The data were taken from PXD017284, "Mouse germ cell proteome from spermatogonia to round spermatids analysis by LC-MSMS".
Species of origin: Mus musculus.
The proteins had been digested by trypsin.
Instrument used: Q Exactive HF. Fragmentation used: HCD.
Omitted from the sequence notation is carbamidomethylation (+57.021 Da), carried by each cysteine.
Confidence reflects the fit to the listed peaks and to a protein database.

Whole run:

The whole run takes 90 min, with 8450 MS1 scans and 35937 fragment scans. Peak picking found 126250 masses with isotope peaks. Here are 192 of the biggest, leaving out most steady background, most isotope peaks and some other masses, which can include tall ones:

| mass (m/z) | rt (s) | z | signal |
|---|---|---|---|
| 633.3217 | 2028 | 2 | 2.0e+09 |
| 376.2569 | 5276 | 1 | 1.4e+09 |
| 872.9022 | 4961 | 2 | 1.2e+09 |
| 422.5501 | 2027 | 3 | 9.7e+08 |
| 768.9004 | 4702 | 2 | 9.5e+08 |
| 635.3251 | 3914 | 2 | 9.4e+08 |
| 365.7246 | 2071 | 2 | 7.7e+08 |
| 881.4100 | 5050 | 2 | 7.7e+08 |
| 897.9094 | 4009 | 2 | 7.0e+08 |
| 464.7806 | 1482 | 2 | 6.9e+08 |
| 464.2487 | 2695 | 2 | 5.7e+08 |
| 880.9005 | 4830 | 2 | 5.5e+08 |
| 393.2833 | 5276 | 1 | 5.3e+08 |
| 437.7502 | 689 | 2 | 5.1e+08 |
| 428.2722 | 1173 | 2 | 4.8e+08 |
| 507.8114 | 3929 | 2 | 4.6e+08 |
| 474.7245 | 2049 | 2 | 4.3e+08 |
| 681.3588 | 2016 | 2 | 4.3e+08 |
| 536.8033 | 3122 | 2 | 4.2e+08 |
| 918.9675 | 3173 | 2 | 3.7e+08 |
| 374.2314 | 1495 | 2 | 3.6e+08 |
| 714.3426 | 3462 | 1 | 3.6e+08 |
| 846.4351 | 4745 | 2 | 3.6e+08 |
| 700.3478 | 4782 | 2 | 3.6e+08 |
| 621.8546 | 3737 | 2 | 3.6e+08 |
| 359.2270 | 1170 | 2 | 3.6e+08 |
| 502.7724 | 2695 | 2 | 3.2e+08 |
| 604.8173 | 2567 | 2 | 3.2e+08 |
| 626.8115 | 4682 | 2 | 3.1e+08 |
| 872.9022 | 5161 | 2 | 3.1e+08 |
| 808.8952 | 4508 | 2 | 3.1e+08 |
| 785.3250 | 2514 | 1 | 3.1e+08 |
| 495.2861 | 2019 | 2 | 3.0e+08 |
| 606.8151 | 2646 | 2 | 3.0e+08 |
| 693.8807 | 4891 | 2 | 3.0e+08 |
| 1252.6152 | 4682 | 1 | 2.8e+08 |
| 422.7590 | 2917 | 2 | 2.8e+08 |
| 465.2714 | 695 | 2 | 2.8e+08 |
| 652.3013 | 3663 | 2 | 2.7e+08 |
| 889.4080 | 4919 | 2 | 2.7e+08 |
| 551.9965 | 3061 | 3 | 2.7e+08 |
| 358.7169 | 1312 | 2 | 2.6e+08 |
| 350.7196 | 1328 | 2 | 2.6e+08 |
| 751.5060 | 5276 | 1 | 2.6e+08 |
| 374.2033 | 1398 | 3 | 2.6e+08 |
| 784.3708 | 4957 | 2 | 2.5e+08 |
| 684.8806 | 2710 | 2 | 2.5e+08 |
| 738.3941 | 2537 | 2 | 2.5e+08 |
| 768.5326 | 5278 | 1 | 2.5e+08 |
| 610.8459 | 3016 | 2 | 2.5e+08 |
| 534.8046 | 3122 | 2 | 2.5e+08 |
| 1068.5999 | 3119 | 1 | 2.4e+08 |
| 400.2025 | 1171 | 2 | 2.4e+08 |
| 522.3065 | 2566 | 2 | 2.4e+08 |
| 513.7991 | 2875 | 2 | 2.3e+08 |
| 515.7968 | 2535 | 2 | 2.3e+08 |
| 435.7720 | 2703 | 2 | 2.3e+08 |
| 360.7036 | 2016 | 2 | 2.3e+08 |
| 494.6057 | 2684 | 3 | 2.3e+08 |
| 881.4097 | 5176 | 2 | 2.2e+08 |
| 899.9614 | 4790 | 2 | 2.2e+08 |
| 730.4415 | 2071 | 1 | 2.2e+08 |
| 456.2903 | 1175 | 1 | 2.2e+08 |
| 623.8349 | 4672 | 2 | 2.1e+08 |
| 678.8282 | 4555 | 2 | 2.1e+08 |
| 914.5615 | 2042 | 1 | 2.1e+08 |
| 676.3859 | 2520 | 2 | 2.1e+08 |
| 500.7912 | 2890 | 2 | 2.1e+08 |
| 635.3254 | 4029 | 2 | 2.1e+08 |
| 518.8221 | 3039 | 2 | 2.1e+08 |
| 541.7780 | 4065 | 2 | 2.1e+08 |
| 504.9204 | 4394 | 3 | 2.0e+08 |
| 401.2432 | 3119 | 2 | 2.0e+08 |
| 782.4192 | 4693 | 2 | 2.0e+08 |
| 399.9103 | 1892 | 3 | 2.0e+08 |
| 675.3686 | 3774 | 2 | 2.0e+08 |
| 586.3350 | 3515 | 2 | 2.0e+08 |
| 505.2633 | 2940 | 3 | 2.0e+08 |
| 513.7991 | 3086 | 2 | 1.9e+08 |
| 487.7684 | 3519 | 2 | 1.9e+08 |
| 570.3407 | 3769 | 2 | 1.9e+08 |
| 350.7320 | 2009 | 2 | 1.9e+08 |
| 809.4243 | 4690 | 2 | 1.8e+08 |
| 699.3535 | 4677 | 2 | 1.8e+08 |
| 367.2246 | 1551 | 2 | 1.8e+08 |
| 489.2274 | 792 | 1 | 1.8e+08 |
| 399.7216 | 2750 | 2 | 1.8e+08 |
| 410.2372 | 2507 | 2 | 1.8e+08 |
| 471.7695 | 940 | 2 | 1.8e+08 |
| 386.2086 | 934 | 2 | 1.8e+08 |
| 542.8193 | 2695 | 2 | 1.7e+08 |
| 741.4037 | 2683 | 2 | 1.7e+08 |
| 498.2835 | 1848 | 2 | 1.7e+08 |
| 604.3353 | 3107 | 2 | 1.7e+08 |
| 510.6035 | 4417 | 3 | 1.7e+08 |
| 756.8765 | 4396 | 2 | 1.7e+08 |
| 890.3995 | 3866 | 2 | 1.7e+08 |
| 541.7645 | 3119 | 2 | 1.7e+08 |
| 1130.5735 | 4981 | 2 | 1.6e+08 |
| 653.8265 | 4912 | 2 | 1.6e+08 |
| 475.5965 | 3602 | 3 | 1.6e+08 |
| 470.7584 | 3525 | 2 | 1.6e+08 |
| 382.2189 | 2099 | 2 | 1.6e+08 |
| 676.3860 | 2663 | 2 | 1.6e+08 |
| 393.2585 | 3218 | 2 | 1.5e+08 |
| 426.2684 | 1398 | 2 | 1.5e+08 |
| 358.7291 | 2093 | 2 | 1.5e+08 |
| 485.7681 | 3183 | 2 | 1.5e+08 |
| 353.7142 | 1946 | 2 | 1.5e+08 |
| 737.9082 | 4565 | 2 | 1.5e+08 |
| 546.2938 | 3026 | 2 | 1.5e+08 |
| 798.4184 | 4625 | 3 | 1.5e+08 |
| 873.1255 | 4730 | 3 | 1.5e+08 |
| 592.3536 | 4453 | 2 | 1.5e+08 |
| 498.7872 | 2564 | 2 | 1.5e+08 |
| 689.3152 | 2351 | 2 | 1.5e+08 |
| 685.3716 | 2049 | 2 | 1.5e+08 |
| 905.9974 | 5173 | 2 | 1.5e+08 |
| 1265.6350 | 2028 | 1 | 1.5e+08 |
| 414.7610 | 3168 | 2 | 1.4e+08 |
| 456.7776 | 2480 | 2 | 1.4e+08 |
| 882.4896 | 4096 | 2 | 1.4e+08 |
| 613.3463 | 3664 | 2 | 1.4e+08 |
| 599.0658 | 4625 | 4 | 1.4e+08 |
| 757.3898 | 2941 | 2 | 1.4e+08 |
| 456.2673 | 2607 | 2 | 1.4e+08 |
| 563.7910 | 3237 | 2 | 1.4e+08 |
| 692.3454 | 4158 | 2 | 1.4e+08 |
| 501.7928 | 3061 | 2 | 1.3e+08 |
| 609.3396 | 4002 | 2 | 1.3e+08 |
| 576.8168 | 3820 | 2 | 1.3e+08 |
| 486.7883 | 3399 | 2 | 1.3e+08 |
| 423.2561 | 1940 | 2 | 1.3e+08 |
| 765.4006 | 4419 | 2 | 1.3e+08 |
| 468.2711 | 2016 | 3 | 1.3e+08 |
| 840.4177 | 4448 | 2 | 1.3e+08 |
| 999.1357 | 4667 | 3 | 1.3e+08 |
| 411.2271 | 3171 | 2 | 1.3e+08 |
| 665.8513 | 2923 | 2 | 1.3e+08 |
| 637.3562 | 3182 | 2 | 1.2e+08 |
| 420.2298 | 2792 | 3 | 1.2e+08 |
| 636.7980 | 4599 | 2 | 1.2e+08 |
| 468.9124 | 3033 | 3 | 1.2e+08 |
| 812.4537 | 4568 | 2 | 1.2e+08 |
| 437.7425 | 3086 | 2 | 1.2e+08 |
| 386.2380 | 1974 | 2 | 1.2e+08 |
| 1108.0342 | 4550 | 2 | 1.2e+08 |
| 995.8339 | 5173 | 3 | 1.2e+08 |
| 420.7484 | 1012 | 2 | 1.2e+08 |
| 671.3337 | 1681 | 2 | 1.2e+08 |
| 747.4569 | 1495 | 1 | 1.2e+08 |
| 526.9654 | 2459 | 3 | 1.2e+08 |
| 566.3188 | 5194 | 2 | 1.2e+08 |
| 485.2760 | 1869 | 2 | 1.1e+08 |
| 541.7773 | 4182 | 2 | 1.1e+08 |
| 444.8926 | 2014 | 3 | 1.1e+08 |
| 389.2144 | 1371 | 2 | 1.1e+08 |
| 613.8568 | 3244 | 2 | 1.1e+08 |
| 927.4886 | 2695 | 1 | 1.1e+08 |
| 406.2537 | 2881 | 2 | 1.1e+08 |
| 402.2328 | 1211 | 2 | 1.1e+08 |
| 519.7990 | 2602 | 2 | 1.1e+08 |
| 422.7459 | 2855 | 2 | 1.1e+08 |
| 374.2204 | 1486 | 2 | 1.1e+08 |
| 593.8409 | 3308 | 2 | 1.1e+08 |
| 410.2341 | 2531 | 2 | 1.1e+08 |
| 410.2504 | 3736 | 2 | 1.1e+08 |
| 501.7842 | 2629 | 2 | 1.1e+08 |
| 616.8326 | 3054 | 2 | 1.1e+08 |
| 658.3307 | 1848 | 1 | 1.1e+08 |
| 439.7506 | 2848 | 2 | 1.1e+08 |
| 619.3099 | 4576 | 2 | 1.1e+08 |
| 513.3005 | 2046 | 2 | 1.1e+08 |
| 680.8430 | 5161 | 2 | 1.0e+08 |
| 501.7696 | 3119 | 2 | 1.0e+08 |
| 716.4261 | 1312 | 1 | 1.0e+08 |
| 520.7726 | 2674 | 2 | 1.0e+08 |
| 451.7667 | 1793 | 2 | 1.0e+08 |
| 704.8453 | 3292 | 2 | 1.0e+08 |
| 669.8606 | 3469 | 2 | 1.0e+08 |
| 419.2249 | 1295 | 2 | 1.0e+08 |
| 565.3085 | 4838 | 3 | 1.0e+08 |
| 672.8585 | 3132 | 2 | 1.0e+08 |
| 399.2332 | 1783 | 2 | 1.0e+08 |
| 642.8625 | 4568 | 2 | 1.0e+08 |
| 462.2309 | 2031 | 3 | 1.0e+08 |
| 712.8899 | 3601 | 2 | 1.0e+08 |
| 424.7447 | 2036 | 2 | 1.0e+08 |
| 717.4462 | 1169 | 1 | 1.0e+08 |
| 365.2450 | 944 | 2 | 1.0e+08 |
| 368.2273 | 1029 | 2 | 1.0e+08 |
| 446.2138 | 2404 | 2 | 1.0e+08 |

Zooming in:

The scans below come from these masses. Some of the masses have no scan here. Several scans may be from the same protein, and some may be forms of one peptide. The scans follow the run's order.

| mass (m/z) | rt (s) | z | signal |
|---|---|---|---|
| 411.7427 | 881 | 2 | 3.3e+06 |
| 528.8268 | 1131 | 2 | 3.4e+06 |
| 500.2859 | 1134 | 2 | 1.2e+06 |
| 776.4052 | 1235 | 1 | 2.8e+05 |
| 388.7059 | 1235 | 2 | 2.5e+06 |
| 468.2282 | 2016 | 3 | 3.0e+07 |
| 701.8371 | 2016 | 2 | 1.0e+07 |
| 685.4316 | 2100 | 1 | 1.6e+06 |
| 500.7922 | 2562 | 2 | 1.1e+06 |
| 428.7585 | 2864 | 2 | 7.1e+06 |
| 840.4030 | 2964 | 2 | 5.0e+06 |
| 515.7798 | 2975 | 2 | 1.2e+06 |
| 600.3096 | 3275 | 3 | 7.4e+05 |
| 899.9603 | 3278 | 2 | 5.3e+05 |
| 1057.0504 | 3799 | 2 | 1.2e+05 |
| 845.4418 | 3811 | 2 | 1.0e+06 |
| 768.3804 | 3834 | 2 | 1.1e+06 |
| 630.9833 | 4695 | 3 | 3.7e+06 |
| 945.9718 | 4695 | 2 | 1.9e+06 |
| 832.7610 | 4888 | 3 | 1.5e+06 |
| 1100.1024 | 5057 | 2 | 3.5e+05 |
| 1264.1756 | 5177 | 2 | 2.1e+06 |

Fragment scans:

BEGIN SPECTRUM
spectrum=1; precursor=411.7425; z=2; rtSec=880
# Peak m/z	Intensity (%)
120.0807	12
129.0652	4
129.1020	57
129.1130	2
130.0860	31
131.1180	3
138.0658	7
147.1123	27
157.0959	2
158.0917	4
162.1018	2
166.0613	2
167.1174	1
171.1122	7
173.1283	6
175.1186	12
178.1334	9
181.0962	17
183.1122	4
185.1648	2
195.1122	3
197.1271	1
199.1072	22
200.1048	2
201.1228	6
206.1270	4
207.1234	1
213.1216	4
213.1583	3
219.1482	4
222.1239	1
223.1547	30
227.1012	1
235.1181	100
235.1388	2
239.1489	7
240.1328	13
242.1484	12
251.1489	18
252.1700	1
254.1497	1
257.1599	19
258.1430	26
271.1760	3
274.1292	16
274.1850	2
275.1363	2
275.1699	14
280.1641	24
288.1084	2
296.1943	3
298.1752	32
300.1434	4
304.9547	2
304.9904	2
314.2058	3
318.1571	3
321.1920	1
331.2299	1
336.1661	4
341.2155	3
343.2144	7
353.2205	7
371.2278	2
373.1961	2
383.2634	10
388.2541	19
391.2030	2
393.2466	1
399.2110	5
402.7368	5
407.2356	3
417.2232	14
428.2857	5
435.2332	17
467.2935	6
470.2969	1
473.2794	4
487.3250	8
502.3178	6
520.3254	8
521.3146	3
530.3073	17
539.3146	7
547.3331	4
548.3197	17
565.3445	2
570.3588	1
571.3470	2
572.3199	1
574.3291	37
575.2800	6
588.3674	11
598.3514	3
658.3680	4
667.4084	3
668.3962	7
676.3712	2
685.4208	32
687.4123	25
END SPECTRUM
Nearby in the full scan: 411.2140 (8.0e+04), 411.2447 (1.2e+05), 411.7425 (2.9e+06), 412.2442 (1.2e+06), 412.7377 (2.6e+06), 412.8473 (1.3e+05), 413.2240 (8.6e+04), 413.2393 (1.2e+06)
Explained peaks: y1-H2O 129.1020 | y1-NH3 130.0860 | y1 147.1123 | internal-PT-CO 171.1122 | internal-TV-CO 173.1283 | internal-PT-H2O 181.0962 | internal-TV-H2O 183.1122 | internal-VL-CO 185.1648 | internal-PT 199.1072 | internal-TV 201.1228 | a2 207.1234 | internal-VL 213.1583 | b2 235.1181 | internal-LQ 242.1484 | y2-H2O 257.1599 | y2-NH3 258.1430 | y2 275.1699 | internal-PTV-H2O 280.1641 | internal-TVL-H2O 296.1943 | internal-PTV 298.1752 | internal-TVL 314.2058 | b3-H2O 318.1571 | b3 336.1661 | internal-VLQ 341.2155 | y6^2 343.2144 | y3-NH3 371.2278 | y3 388.2541 | precursor-H2O^2 402.7368 | a4 407.2356 | b4-H2O 417.2232 | b4 435.2332 | y4-NH3 470.2969 | y4 487.3250 | a5 520.3254 | b5-H2O 530.3073 | internal-PTVLQ 539.3146 | b5 548.3197 | y5-H2O 570.3588 | y5-NH3 571.3470 | y5 588.3674 | b6-H2O 658.3680 | y6-H2O 667.4084 | y6-NH3 668.3962 | b6 676.3712 | y6 685.4208
Suggested sequence: HPTVLQK (confidence 0.99)
Protein: S phase cyclin A-associated protein in the ER (Scaper, F8VQ70)

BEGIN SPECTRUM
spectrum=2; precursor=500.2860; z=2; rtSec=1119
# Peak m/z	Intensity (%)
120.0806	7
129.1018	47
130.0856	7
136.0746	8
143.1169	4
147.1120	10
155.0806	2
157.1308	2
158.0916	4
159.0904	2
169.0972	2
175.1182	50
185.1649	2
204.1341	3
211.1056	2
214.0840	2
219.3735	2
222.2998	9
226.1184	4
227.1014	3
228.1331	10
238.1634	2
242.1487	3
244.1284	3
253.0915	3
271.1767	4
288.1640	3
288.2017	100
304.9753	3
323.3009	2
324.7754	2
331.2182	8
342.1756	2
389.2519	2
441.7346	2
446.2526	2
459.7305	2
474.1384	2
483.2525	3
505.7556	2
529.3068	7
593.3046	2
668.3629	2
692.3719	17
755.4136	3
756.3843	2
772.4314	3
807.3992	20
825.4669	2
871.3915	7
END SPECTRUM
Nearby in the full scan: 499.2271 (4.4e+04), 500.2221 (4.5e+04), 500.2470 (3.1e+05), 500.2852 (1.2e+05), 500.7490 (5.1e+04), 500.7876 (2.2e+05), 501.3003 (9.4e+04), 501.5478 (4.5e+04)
Explained peaks: y1-NH3 158.0916 | y1 175.1182 | b2-NH3 211.1056 | b2 228.1331 | y2 331.2182 | b3 342.1756 | y6-NH3 755.4136 | y6 772.4314
Suggested sequence: VQNLVDRR (confidence 0.95)
Protein: tRNA N(3)-cytidine methyltransferase METTL2 (Mettl2, Q8BMK1)

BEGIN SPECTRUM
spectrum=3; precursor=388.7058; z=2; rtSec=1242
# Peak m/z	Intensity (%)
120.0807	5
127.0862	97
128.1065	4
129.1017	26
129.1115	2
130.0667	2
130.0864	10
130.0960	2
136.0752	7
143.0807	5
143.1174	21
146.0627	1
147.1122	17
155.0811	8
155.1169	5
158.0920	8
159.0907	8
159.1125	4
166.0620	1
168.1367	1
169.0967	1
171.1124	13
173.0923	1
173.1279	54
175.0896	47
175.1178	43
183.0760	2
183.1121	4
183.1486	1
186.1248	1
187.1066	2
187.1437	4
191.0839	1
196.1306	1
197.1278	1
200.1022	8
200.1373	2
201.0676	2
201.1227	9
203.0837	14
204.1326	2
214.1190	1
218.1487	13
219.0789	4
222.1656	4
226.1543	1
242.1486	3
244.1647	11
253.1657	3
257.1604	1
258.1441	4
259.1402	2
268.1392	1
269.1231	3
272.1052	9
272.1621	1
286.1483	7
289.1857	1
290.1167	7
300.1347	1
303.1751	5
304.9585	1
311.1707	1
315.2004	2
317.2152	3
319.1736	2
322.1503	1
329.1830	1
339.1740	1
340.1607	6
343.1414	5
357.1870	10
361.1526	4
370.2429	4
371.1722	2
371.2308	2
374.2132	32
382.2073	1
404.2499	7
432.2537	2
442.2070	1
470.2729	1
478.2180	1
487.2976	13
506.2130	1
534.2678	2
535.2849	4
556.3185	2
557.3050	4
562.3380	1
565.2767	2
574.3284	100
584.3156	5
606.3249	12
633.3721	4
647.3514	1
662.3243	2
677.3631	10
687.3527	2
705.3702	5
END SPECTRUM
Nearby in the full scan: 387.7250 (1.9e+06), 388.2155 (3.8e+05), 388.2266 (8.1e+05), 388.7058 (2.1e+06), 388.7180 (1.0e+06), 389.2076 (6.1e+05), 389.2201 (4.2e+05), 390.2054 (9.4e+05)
Explained peaks: R immonium 129.1115 | y1-NH3 158.0920 | a2 175.0896 | y1 175.1178 | b2 203.0837 | b3-H2O 272.1052 | y2-NH3 286.1483 | b3 290.1167 | y2 303.1751 | y3-NH3 357.1870 | y3 374.2132 | y4-NH3 470.2729 | y4 487.2976 | y5-H2O 556.3185 | y5-NH3 557.3050 | y5 574.3284 | y6-H2O 687.3527 | y6 705.3702
Suggested sequence: AMSIAQR (confidence 0.85); AMSLAQR (confidence 0.10)
Leucine and isoleucine cannot be told apart here.
Protein: Non-SMC condensin I complex, subunit G (Ncapg, E9PWG6)

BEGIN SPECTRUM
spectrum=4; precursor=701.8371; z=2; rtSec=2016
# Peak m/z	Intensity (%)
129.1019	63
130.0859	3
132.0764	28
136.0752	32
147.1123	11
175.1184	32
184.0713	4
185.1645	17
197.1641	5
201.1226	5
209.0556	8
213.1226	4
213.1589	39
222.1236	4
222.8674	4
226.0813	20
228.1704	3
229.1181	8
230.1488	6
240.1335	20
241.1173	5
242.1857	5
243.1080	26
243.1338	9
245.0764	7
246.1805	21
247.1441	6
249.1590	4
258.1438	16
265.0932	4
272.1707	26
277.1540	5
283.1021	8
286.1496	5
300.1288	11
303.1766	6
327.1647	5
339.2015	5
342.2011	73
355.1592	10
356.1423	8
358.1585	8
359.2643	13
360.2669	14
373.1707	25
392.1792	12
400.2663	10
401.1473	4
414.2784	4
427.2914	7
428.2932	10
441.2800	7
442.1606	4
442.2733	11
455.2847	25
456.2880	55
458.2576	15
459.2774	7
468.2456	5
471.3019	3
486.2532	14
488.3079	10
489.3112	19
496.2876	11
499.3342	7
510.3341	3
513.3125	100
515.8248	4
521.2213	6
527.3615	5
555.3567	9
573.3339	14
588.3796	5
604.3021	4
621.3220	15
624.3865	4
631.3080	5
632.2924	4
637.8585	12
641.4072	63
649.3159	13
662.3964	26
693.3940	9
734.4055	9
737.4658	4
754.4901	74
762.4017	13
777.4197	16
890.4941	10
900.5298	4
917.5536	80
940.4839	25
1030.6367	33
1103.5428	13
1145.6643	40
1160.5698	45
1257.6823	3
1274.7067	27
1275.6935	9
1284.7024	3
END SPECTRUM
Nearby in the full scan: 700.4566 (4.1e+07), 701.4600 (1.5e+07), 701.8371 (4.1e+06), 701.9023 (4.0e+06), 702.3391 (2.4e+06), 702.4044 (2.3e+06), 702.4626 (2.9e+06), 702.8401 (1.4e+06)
Explained peaks: Y immonium 136.0752 | y1 175.1184 | b2-NH3 226.0813 | b2 243.1080 | y2 272.1707 | b3-NH3 283.1021 | b3 300.1288 | y3 400.2663 | y4 499.3342 | y5 662.3964 | y6 777.4197 | y7 940.4839 | y8 1103.5428 | y9 1160.5698
Suggested sequence: NQGYYDYVKPR (confidence 0.99)
Protein: 2-oxoglutarate dehydrogenase complex component E1 (Ogdh, Q60597)
Probable co-eluting peptide: KEDLYLKPIQR, charge 2, m/z 701.90; its peaks: b2 258.1438 | y2 303.1766 | b3 373.1707 | b4 486.2532 | y4 513.3125 | y5 641.4072 | b5 649.3159 | y6 754.4901 | b6 762.4017 | b7 890.4941 | y7 917.5536 | y8 1030.6367 | y9 1145.6643 | y10 1274.7067

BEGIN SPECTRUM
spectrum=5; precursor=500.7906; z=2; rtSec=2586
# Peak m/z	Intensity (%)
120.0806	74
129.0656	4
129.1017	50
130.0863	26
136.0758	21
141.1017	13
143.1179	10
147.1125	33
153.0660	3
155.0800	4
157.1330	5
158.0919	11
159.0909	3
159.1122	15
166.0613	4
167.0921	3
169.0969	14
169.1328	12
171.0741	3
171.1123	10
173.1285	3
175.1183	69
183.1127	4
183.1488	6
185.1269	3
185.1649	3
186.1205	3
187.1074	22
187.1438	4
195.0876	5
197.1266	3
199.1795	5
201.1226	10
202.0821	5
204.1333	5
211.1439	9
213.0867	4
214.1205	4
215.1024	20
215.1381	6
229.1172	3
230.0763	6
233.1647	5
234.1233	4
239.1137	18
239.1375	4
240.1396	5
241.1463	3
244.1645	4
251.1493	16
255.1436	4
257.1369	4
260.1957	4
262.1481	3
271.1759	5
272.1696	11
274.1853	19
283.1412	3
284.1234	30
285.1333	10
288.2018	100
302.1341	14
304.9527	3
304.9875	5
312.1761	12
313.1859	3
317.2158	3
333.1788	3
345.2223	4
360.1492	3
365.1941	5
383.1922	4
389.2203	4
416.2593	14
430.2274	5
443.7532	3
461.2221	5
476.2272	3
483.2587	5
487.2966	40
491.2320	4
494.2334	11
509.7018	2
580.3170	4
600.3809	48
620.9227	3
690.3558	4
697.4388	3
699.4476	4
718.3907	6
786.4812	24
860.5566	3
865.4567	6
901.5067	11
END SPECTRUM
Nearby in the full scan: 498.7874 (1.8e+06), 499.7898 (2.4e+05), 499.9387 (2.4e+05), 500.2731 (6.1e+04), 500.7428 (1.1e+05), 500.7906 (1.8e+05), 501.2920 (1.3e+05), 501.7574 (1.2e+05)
Explained peaks: y1-NH3 158.0919 | y1 175.1183 | a2 187.1074 | b2 215.1024 | y2 274.1853 | b3-H2O 284.1234 | b3 302.1341 | internal-AAAV 313.1859 | y3 345.2223 | b4-H2O 383.1922 | y4 416.2593 | y5 487.2966 | y6 600.3809 | y7 699.4476 | y8 786.4812 | y9 901.5067
Suggested sequence: VDSVIAAAVR (confidence 0.99)
Protein: RNA polymerase II-associated protein 1 (Rpap1, Q80TE0)

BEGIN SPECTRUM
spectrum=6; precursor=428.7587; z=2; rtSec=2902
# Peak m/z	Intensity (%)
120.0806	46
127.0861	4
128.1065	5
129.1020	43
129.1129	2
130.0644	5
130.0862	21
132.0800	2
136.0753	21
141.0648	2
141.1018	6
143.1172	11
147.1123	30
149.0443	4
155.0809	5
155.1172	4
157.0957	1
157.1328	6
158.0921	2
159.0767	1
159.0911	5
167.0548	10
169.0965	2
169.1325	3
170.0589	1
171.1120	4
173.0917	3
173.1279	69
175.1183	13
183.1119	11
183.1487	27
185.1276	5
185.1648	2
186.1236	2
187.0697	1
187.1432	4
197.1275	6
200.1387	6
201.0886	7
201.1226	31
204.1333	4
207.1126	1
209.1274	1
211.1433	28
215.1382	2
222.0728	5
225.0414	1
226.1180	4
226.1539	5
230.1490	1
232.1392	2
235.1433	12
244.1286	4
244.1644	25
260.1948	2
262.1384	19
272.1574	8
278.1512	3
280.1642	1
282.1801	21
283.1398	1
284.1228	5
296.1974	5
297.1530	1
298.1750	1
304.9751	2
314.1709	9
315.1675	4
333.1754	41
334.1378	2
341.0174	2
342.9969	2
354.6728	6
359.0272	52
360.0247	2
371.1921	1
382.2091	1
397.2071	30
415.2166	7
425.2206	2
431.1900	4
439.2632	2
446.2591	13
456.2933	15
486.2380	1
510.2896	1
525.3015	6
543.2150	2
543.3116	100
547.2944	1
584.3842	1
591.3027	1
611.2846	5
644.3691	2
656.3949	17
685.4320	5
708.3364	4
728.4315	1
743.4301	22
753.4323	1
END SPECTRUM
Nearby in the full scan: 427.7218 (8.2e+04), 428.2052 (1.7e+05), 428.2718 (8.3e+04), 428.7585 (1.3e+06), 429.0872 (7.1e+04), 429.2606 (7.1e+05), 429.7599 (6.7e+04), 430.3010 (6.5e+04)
Explained peaks: y1-H2O 129.1020 | y1-NH3 130.0862 | y1 147.1123 | internal-LA-CO 157.1328 | internal-AD-CO 159.0767 | a2 173.1279 | b2-H2O 183.1119 | internal-IP-CO 183.1487 | internal-LA 185.1276 | internal-AD 187.0697 | b2 201.1226 | internal-IP 211.1433 | y2-H2O 244.1286 | y2 262.1384 | y5^2 272.1574 | internal-SIP-H2O 280.1642 | internal-PLA 282.1801 | b3-H2O 296.1974 | internal-SIP 298.1750 | y3-H2O 315.1675 | y3 333.1754 | internal-PLAD 397.2071 | y4 446.2591 | y5-H2O 525.3015 | y5 543.3116 | y6 656.3949 | y7 743.4301
Suggested sequence: ISIPLADK (confidence 0.99)
Protein: Biorientation of chromosomes in cell division protein 1-like 1 (Bod1l, E9Q6J5)

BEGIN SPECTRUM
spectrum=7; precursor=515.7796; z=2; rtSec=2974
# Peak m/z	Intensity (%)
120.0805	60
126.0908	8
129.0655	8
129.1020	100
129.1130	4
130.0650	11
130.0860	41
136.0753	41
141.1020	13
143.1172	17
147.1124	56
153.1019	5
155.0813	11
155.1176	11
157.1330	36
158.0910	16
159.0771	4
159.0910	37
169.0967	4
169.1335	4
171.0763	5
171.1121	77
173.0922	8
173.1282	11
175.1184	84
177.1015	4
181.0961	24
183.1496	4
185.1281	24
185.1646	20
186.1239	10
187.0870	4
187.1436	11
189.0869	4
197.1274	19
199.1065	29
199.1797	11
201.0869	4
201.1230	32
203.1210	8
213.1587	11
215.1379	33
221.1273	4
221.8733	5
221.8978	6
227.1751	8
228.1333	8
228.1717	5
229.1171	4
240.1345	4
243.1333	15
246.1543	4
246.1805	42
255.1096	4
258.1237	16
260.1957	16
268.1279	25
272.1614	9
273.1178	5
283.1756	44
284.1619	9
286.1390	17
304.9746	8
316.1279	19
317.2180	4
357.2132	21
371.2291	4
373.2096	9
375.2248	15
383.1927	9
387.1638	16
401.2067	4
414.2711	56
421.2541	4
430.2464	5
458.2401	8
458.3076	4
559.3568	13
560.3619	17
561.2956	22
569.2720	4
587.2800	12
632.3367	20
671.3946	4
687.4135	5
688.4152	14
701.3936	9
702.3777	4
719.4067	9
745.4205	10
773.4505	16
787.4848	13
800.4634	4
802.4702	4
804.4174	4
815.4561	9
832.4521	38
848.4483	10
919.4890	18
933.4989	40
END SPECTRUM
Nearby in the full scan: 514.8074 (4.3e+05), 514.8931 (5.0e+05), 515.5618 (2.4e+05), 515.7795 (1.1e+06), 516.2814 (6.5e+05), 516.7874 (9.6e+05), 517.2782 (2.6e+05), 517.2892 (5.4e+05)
Explained peaks: y1-H2O 129.1020 | y1-NH3 130.0860 | y1 147.1124 | W immonium 159.0910 | a2 171.1121 | b2-H2O 181.0961 | b2 199.1065 | y2-H2O 228.1717 | y2 246.1805 | b3-H2O 268.1279 | internal-SLA 272.1614 | b3 286.1390 | y3-H2O 357.2132 | y6^2 373.2096 | y3 375.2248 | internal-AWE 387.1638 | internal-SLAW 458.2401 | y4 561.2956 | y5 632.3367 | y6 745.4205 | y7 832.4521 | y8 933.4989
Suggested sequence: PTSLAWEVK (confidence 0.99)
Protein: S phase cyclin A-associated protein in the ER (Scaper, F8VQ70)

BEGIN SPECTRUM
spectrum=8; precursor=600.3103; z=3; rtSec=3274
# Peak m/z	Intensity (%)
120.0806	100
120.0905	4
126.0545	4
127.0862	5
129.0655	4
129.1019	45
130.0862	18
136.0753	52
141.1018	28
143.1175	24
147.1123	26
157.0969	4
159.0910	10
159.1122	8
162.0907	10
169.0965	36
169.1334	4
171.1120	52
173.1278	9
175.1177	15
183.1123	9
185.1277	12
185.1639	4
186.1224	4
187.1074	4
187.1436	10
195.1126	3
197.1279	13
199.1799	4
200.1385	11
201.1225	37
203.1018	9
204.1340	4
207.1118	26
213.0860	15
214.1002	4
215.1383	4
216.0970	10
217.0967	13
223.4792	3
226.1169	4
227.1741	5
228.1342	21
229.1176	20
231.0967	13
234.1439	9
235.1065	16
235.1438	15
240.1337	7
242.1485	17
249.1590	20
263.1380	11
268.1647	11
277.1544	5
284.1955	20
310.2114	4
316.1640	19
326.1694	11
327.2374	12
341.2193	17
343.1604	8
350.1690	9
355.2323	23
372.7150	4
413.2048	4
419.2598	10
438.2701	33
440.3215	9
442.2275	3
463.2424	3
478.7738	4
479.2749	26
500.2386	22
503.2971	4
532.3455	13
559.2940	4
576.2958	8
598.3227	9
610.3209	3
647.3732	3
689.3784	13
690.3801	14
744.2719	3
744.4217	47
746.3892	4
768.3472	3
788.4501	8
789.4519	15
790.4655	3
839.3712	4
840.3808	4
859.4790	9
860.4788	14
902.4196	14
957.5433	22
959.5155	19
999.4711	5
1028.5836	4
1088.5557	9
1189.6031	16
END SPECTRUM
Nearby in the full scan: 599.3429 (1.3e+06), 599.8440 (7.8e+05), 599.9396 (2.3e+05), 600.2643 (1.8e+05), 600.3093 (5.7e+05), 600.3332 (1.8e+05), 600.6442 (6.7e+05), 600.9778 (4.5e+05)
Explained peaks: F immonium 120.0806 | y1-H2O 129.1019 | y1-NH3 130.0862 | Y immonium 136.0753 | y1 147.1123 | a2 207.1118 | b2-H2O 217.0967 | b2 235.1065 | b3-H2O 316.1640 | internal-PDL 326.1694 | internal-SVY 350.1690 | y7^2 372.7150 | internal-PDLS 413.2048 | y4 419.2598 | y5 532.3455 | b5 610.3209 | y6 647.3732 | y7 744.4217 | y9 959.5155 | y10 1088.5557 | y11 1189.6031
Suggested sequence: FSVYITESQPDLSGKK (confidence 0.99)
Protein: Translation initiation factor eIF2B subunit alpha (Eif2b1, Q99LC8)
Probable co-eluting peptide: VAAPAVLNDISK, charge 2, m/z 599.34; its peaks: b2 171.1120 | y2 234.1439 | b3 242.1485 | y5 576.2958 | y6 689.3784 | y7 788.4501

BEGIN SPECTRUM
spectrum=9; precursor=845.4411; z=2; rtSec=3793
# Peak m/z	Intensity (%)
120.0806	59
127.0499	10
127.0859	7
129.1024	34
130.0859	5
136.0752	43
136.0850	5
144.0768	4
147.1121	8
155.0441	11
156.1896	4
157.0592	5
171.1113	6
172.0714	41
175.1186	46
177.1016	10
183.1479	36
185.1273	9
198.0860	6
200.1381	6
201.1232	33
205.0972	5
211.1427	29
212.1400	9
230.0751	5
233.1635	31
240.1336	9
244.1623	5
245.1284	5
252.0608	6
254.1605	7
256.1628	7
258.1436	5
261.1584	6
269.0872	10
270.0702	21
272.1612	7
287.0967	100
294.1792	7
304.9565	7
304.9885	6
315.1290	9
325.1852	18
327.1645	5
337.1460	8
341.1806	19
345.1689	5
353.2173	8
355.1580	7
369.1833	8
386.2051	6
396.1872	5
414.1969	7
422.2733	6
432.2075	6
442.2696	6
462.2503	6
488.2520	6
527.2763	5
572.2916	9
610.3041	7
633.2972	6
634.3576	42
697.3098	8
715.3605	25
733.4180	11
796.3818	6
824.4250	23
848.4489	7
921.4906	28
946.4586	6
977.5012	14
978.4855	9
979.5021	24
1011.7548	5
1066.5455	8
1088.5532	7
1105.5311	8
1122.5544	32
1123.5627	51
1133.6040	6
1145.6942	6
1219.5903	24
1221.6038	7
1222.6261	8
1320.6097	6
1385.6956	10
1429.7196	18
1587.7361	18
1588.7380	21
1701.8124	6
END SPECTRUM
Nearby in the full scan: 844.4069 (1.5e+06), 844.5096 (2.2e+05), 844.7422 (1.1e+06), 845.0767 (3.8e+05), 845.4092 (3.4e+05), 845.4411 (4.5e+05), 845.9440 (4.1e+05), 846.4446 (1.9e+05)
Explained peaks: F immonium 120.0806 | y1-H2O 129.1024 | y1-NH3 130.0859 | y1 147.1121 | a2 233.1635 | b2 261.1584 | y2 294.1792 | internal-PLN 325.1852 | internal-PDK 341.1806 | y3 422.2733 | y10^2 610.3041 | y5 634.3576 | internal-PLNQED 697.3098 | y12^2 715.3605 | y6 733.4180 | b7-H2O 824.4250 | y7 848.4489 | y8 977.5012 | y9 1105.5311 | y10 1219.5903 | y12 1429.7196
Suggested sequence: LFPLNQEDVPDKFK (confidence 0.99)
Protein: Translation initiation factor eIF2B subunit alpha (Eif2b1, Q99LC8)

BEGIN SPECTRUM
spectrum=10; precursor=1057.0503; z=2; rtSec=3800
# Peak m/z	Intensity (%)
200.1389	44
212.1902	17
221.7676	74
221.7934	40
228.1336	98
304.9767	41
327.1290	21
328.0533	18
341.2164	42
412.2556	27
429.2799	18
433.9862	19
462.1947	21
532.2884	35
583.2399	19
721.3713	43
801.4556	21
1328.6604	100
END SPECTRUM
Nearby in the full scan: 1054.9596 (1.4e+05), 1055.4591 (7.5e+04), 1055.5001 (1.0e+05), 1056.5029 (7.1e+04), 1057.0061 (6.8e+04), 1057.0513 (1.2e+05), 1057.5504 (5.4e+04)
Explained peaks: a2 200.1389 | b2 228.1336 | b3 341.2164 | b4 412.2556 | y4 429.2799 | y12 1328.6604
Suggested sequence: NLIAWSVPLESKDDDGKPK with an M+1 precursor (confidence 0.90)
Protein: S phase cyclin A-associated protein in the ER (Scaper, F8VQ70)

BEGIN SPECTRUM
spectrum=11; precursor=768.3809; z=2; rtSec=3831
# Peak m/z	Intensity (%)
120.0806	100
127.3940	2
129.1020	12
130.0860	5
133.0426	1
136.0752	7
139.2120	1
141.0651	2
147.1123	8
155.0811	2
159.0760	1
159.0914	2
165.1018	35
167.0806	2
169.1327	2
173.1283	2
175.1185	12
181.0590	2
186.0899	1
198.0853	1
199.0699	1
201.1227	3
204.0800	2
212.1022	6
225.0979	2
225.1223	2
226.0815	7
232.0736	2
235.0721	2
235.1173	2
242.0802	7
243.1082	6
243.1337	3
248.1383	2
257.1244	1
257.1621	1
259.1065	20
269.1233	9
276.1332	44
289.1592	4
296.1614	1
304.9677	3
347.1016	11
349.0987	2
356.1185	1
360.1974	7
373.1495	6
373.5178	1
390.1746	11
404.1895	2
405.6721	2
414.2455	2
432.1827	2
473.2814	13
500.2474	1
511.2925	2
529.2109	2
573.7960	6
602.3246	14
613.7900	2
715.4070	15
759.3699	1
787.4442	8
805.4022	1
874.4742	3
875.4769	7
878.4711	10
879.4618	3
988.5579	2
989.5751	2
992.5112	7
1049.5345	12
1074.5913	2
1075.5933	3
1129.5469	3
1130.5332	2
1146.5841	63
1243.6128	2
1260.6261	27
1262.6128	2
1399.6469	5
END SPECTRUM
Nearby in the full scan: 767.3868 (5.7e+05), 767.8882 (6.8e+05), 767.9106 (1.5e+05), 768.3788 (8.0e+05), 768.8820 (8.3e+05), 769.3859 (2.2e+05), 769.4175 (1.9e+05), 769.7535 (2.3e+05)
Explained peaks: F immonium 120.0806 | Y immonium 136.0752 | internal-PG 155.0811 | y1 175.1185 | internal-NP 212.1022 | internal-LE-H2O 225.1223 | internal-QN 243.1082 | internal-LE 243.1337 | a2 248.1383 | b2-NH3 259.1065 | internal-NPG 269.1233 | b2 276.1332 | y2 289.1592 | y3 360.1974 | b3-NH3 373.1495 | b3 390.1746 | internal-PGNY 432.1827 | y4 473.2814 | y10^2 573.7960 | y5 602.3246 | y6 715.4070 | precursor-H2O^2 759.3699 | y7 878.4711 | y8 992.5112 | y9 1049.5345 | y10 1146.5841 | y11 1260.6261
Suggested sequence: FQNPGNYLELANR (confidence 0.99)
Protein: S phase cyclin A-associated protein in the ER (Scaper, F8VQ70)
Probable co-eluting peptide: CADLSLSPIYPAAR, charge 2, m/z 767.39; its peaks: b2 232.0736 | b3 347.1016 | y4 414.2455 | y7 787.4442 | y8 874.4742 | y10 1074.5913

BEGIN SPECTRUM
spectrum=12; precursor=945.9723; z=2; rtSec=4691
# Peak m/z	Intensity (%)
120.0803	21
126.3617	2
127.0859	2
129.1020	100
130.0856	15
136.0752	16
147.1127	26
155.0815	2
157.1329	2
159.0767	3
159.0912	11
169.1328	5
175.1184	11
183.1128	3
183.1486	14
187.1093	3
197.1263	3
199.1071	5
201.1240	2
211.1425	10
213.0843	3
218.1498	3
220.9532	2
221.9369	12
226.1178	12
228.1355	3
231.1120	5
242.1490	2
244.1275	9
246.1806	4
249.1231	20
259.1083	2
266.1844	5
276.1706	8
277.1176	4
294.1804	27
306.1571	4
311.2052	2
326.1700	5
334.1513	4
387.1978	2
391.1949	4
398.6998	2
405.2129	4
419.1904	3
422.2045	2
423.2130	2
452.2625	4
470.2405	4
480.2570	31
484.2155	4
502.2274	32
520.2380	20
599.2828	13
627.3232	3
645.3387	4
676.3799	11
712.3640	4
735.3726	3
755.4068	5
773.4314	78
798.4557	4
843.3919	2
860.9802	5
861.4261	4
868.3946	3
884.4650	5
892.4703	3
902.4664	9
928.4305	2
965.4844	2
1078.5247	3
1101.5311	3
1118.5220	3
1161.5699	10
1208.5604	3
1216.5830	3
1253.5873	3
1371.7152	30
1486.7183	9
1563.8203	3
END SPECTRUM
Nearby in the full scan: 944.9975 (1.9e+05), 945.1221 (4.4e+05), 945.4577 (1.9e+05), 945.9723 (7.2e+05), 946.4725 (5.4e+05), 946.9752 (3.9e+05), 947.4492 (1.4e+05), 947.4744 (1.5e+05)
Explained peaks: F immonium 120.0803 | y1-H2O 129.1020 | y1-NH3 130.0856 | y1 147.1127 | W immonium 159.0912 | internal-PV-CO 169.1328 | internal-PL-CO 183.1486 | internal-PV 197.1263 | internal-PL 211.1425 | internal-DP 213.0843 | internal-KD 244.1275 | a2 249.1231 | b2-H2O 259.1083 | y2-H2O 276.1706 | b2 277.1176 | y2 294.1804 | internal-WF-CO 306.1571 | internal-DPL 326.1700 | internal-WF 334.1513 | b3-H2O 387.1978 | internal-FKD 391.1949 | b3 405.2129 | b7-H2O^2 422.2045 | internal-PLMQ 470.2405 | y3 480.2570 | b4-H2O 502.2274 | b4 520.2380 | b5-H2O 599.2828 | internal-PPVWF 627.3232 | y5 676.3799 | b6-H2O 712.3640 | y6 773.4314 | b7 861.4261 | y7-H2O 884.4650 | y7 902.4664 | b9 1118.5220 | y9 1161.5699 | y11 1371.7152 | y12 1486.7183
Suggested sequence: EFKDPLMQEPPVWFK (confidence 0.99)
Protein: Sigma intracellular receptor 2 (Tmem97, Q8VD00)

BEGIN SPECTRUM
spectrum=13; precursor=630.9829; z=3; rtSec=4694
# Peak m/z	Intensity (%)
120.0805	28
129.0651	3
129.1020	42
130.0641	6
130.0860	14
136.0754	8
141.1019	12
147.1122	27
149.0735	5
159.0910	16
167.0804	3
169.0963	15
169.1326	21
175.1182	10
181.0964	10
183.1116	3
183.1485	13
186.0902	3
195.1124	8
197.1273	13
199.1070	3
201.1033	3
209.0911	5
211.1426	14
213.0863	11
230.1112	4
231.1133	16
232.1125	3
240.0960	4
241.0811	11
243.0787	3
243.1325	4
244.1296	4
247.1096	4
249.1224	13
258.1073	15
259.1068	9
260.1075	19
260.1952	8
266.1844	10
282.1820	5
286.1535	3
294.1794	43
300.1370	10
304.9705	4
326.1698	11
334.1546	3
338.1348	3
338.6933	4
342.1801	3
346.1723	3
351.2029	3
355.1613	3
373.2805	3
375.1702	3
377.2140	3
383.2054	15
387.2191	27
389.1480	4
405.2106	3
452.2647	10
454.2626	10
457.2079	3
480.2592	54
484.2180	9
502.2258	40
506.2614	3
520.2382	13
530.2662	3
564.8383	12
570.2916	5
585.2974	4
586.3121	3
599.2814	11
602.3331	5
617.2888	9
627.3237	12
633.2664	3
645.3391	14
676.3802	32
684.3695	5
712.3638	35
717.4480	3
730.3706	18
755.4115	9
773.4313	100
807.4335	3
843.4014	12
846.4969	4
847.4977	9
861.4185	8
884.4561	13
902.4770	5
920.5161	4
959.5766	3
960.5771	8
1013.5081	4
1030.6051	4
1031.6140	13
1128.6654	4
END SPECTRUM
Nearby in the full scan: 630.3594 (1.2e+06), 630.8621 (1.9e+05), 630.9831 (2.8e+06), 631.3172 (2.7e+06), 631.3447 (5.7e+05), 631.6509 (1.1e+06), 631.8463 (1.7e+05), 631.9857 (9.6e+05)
Same neutral mass as scan 12, at another charge and at about the same time. Shared peaks include scan 12's b4, b7, y1, y2, y3, y5, y6 and y7.
Explained peaks: F immonium 120.0805 | y1-H2O 129.1020 | y1-NH3 130.0860 | y1 147.1122 | W immonium 159.0910 | internal-PV-CO 169.1326 | internal-PL-CO 183.1485 | internal-PP 195.1124 | internal-PV 197.1273 | internal-PL 211.1426 | internal-DP 213.0863 | internal-QE-CO 230.1112 | internal-MQ-CO 232.1125 | internal-QE-H2O 240.0960 | internal-KD 244.1296 | a2 249.1224 | internal-QE 258.1073 | b2-H2O 259.1068 | internal-MQ 260.1075 | internal-VW 286.1535 | y2 294.1794 | internal-DPL 326.1698 | internal-WF 334.1546 | y5^2 338.6933 | internal-QEP 355.1613 | a3 377.2140 | internal-PVW 383.2054 | y6^2 387.2191 | internal-MQE 389.1480 | b3 405.2106 | internal-KDPL 454.2626 | internal-DPLM 457.2079 | y3 480.2592 | b4-H2O 502.2258 | b4 520.2382 | b5-H2O 599.2814 | b5 617.2888 | internal-PPVWF 627.3237 | y5 676.3802 | b6-H2O 712.3638 | b6 730.3706 | y6 773.4313 | b7-H2O 843.4014 | b7 861.4185 | y7-H2O 884.4561 | y7 902.4770 | y8-NH3 1013.5081
Suggested sequence: EFKDPLMQEPPVWFK (confidence 0.99)
Protein: Sigma intracellular receptor 2 (Tmem97, Q8VD00)

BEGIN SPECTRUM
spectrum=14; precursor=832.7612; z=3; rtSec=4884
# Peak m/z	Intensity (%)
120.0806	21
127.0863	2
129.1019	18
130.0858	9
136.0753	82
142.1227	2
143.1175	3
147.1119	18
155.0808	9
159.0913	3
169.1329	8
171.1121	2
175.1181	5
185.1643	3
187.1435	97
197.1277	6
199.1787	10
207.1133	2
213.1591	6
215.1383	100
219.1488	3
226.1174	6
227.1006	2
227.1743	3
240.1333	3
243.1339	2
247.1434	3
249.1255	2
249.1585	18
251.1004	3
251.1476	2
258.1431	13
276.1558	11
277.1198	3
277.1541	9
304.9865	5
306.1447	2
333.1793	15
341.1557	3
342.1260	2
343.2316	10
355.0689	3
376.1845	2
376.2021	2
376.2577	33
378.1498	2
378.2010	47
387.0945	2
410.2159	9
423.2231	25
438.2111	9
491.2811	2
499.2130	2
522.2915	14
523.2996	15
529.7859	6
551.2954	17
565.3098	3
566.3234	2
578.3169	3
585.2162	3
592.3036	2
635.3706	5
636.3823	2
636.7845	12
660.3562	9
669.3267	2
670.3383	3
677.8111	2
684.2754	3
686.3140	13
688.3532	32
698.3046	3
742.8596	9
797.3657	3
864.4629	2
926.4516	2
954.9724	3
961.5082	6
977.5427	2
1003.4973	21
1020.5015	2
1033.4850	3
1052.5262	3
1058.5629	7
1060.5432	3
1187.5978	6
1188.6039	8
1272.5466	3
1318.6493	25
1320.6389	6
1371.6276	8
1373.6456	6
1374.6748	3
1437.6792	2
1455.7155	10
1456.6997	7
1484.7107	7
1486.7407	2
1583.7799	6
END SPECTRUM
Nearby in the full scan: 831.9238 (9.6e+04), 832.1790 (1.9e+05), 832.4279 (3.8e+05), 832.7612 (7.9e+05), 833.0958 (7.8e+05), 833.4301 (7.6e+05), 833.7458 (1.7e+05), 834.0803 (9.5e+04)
Explained peaks: F immonium 120.0806 | internal-PG-CO 127.0863 | y1-H2O 129.1019 | y1-NH3 130.0858 | Y immonium 136.0753 | y1 147.1119 | internal-PG 155.0808 | W immonium 159.0913 | internal-VI-CO 185.1643 | a2 187.1435 | b2-H2O 197.1277 | internal-VI 213.1591 | b2 215.1383 | internal-VF-CO 219.1488 | internal-PE 227.1006 | internal-VF 247.1434 | internal-LY-CO 249.1585 | internal-LH 251.1476 | y2-H2O 258.1431 | y2 276.1558 | internal-FE 277.1198 | internal-LY 277.1541 | internal-PED 342.1260 | internal-VFE 376.1845 | b3 378.2010 | y3 423.2231 | internal-PGPW 438.2111 | b4 491.2811 | y4 522.2915 | internal-PGPWL 551.2954 | internal-PEDNE 585.2162 | y5 635.3706 | internal-PGPWLH 688.3532 | y15^2 926.4516 | y16^2 954.9724 | y8 977.5427 | y17^2 1003.4973 | y11 1318.6493 | y12-H2O 1437.6792 | y12 1455.7155
Suggested sequence: TLYLPGPWLHPEDNEVIVFEK (confidence 0.99)
Protein: Beta-galactosidase-1-like protein 3 (Glb1l3, A2RSQ1)

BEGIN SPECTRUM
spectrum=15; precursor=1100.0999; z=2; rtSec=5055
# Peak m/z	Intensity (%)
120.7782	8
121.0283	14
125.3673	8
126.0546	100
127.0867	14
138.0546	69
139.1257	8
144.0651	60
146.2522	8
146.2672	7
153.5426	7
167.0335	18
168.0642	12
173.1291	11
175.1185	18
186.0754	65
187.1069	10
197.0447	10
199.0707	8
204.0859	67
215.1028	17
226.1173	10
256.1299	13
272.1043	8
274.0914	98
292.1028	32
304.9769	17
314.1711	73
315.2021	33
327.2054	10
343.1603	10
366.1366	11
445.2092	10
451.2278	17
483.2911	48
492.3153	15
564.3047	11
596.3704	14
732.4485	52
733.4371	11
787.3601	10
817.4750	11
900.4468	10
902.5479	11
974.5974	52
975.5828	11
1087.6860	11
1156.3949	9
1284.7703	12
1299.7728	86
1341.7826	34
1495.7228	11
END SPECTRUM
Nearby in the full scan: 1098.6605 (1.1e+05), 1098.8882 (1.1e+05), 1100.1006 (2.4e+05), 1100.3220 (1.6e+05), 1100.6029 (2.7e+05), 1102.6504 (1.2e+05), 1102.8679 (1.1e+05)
Explained peaks: a2 187.1069 | b2 215.1028 | b3 314.1711 | y3 315.2021 | internal-LDN 343.1603 | b4 445.2092 | y5 483.2911 | internal-PPALL 492.3153 | y6 596.3704 | b7 787.3601 | b8 900.4468 | y10 974.5974 | y11 1087.6860 | y13 1299.7728
Suggested sequence: DVVMLDNLPDLPPALLPAPAK (confidence 0.99)
Protein: RNA polymerase II-associated protein 1 (Rpap1, Q80TE0)

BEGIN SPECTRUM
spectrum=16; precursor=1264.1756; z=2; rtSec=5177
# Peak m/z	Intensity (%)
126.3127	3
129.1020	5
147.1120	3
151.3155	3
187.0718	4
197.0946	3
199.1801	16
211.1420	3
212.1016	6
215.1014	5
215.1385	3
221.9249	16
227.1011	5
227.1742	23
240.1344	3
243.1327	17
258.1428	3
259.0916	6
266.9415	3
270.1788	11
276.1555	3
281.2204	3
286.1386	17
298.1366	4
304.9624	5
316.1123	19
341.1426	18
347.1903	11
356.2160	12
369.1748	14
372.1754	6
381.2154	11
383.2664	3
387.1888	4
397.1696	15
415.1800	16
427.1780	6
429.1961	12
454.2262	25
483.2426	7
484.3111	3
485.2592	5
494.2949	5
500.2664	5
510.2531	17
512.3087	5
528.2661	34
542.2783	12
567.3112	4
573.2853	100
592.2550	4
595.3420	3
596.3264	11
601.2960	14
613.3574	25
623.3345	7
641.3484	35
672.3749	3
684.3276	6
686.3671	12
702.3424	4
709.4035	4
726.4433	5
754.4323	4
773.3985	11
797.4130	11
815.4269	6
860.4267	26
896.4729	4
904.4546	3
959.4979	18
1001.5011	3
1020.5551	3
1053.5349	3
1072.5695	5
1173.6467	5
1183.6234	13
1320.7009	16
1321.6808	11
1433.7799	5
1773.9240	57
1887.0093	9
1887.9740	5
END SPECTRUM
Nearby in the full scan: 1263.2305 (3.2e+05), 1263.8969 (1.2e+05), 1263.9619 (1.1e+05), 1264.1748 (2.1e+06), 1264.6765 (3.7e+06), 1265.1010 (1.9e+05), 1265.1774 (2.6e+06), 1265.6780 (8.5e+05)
Explained peaks: y1-H2O 129.1020 | y1 147.1120 | internal-EG 187.0718 | a2 199.1801 | internal-LP 211.1420 | internal-PN 212.1016 | internal-TI 215.1385 | internal-PE 227.1011 | b2 227.1742 | internal-IE 243.1327 | y2-H2O 258.1428 | internal-EE 259.0916 | internal-GVL 270.1788 | y2 276.1555 | internal-EGV 286.1386 | internal-PEA 298.1366 | internal-EEG 316.1123 | internal-PNE 341.1426 | y3 347.1903 | b3 356.2160 | internal-IEE 372.1754 | internal-EEGV 415.1800 | internal-PEAE 427.1780 | internal-IEEG 429.1961 | internal-LPNE 454.2262 | b4 485.2592 | b5 542.2783 | y5 573.2853 | internal-PNEIF 601.2960 | b6-H2O 623.3345 | b6 641.3484 | y6 686.3671 | internal-PNEIFT 702.3424 | b7 754.4323 | y7 773.3985 | y8 860.4267 | y9 959.4979 | y10 1072.5695 | y12 1320.7009 | y13 1433.7799 | y16 1773.9240 | y17 1887.0093
Suggested sequence: LIEEGVLPNEIFTIVSSIPEAEK (confidence 0.99)
Protein: Cytoskeleton-associated protein 2-like (Ckap2l, Q7TS74)

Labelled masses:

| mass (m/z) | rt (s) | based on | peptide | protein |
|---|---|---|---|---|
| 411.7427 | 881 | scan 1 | HPTVLQK | Scaper |
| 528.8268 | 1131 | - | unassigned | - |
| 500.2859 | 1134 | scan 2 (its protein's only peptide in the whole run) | VQNLVDRR | Mettl2 (rests on one peptide) |
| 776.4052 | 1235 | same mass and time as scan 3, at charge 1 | AMSIAQR | Ncapg |
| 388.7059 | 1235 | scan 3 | AMSIAQR | Ncapg |
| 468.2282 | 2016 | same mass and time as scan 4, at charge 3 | NQGYYDYVKPR | Ogdh |
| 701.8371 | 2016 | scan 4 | NQGYYDYVKPR | Ogdh |
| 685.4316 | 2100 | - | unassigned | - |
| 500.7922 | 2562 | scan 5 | VDSVIAAAVR | Rpap1 |
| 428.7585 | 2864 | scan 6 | ISIPLADK | Bod1l |
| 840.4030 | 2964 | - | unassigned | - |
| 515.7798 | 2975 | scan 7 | PTSLAWEVK | Scaper |
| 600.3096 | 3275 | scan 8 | FSVYITESQPDLSGKK | Eif2b1 |
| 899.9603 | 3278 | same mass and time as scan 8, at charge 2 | FSVYITESQPDLSGKK | Eif2b1 |
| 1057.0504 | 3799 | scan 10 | NLIAWSVPLESKDDDGKPK with an M+1 precursor | Scaper |
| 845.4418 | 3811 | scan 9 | LFPLNQEDVPDKFK | Eif2b1 |
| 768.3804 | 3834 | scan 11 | FQNPGNYLELANR | Scaper |
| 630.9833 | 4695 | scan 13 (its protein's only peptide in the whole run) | EFKDPLMQEPPVWFK | Tmem97 (rests on one peptide) |
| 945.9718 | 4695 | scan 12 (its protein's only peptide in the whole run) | EFKDPLMQEPPVWFK | Tmem97 (rests on one peptide) |
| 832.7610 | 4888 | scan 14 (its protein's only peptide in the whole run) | TLYLPGPWLHPEDNEVIVFEK | Glb1l3 (rests on one peptide) |
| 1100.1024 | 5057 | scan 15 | DVVMLDNLPDLPPALLPAPAK | Rpap1 |
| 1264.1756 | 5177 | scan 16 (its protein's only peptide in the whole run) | LIEEGVLPNEIFTIVSSIPEAEK | Ckap2l (rests on one peptide) |

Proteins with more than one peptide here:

- Scans 1, 7, 10 and 11: 4 peptides of S phase cyclin A-associated protein in the ER (Scaper, F8VQ70). These scans cover residues 27-45, 165-173, 1291-1297 and 1367-1379 of its 1398 residues.
- Scans 5 and 15: 2 peptides of RNA polymerase II-associated protein 1 (Rpap1, Q80TE0). These scans cover residues 55-75 and 471-480 of its 1409 residues.
- Scans 8 and 9: 2 peptides of Translation initiation factor eIF2B subunit alpha (Eif2b1, Q99LC8). These scans cover residues 148-163 and 238-251 of its 305 residues.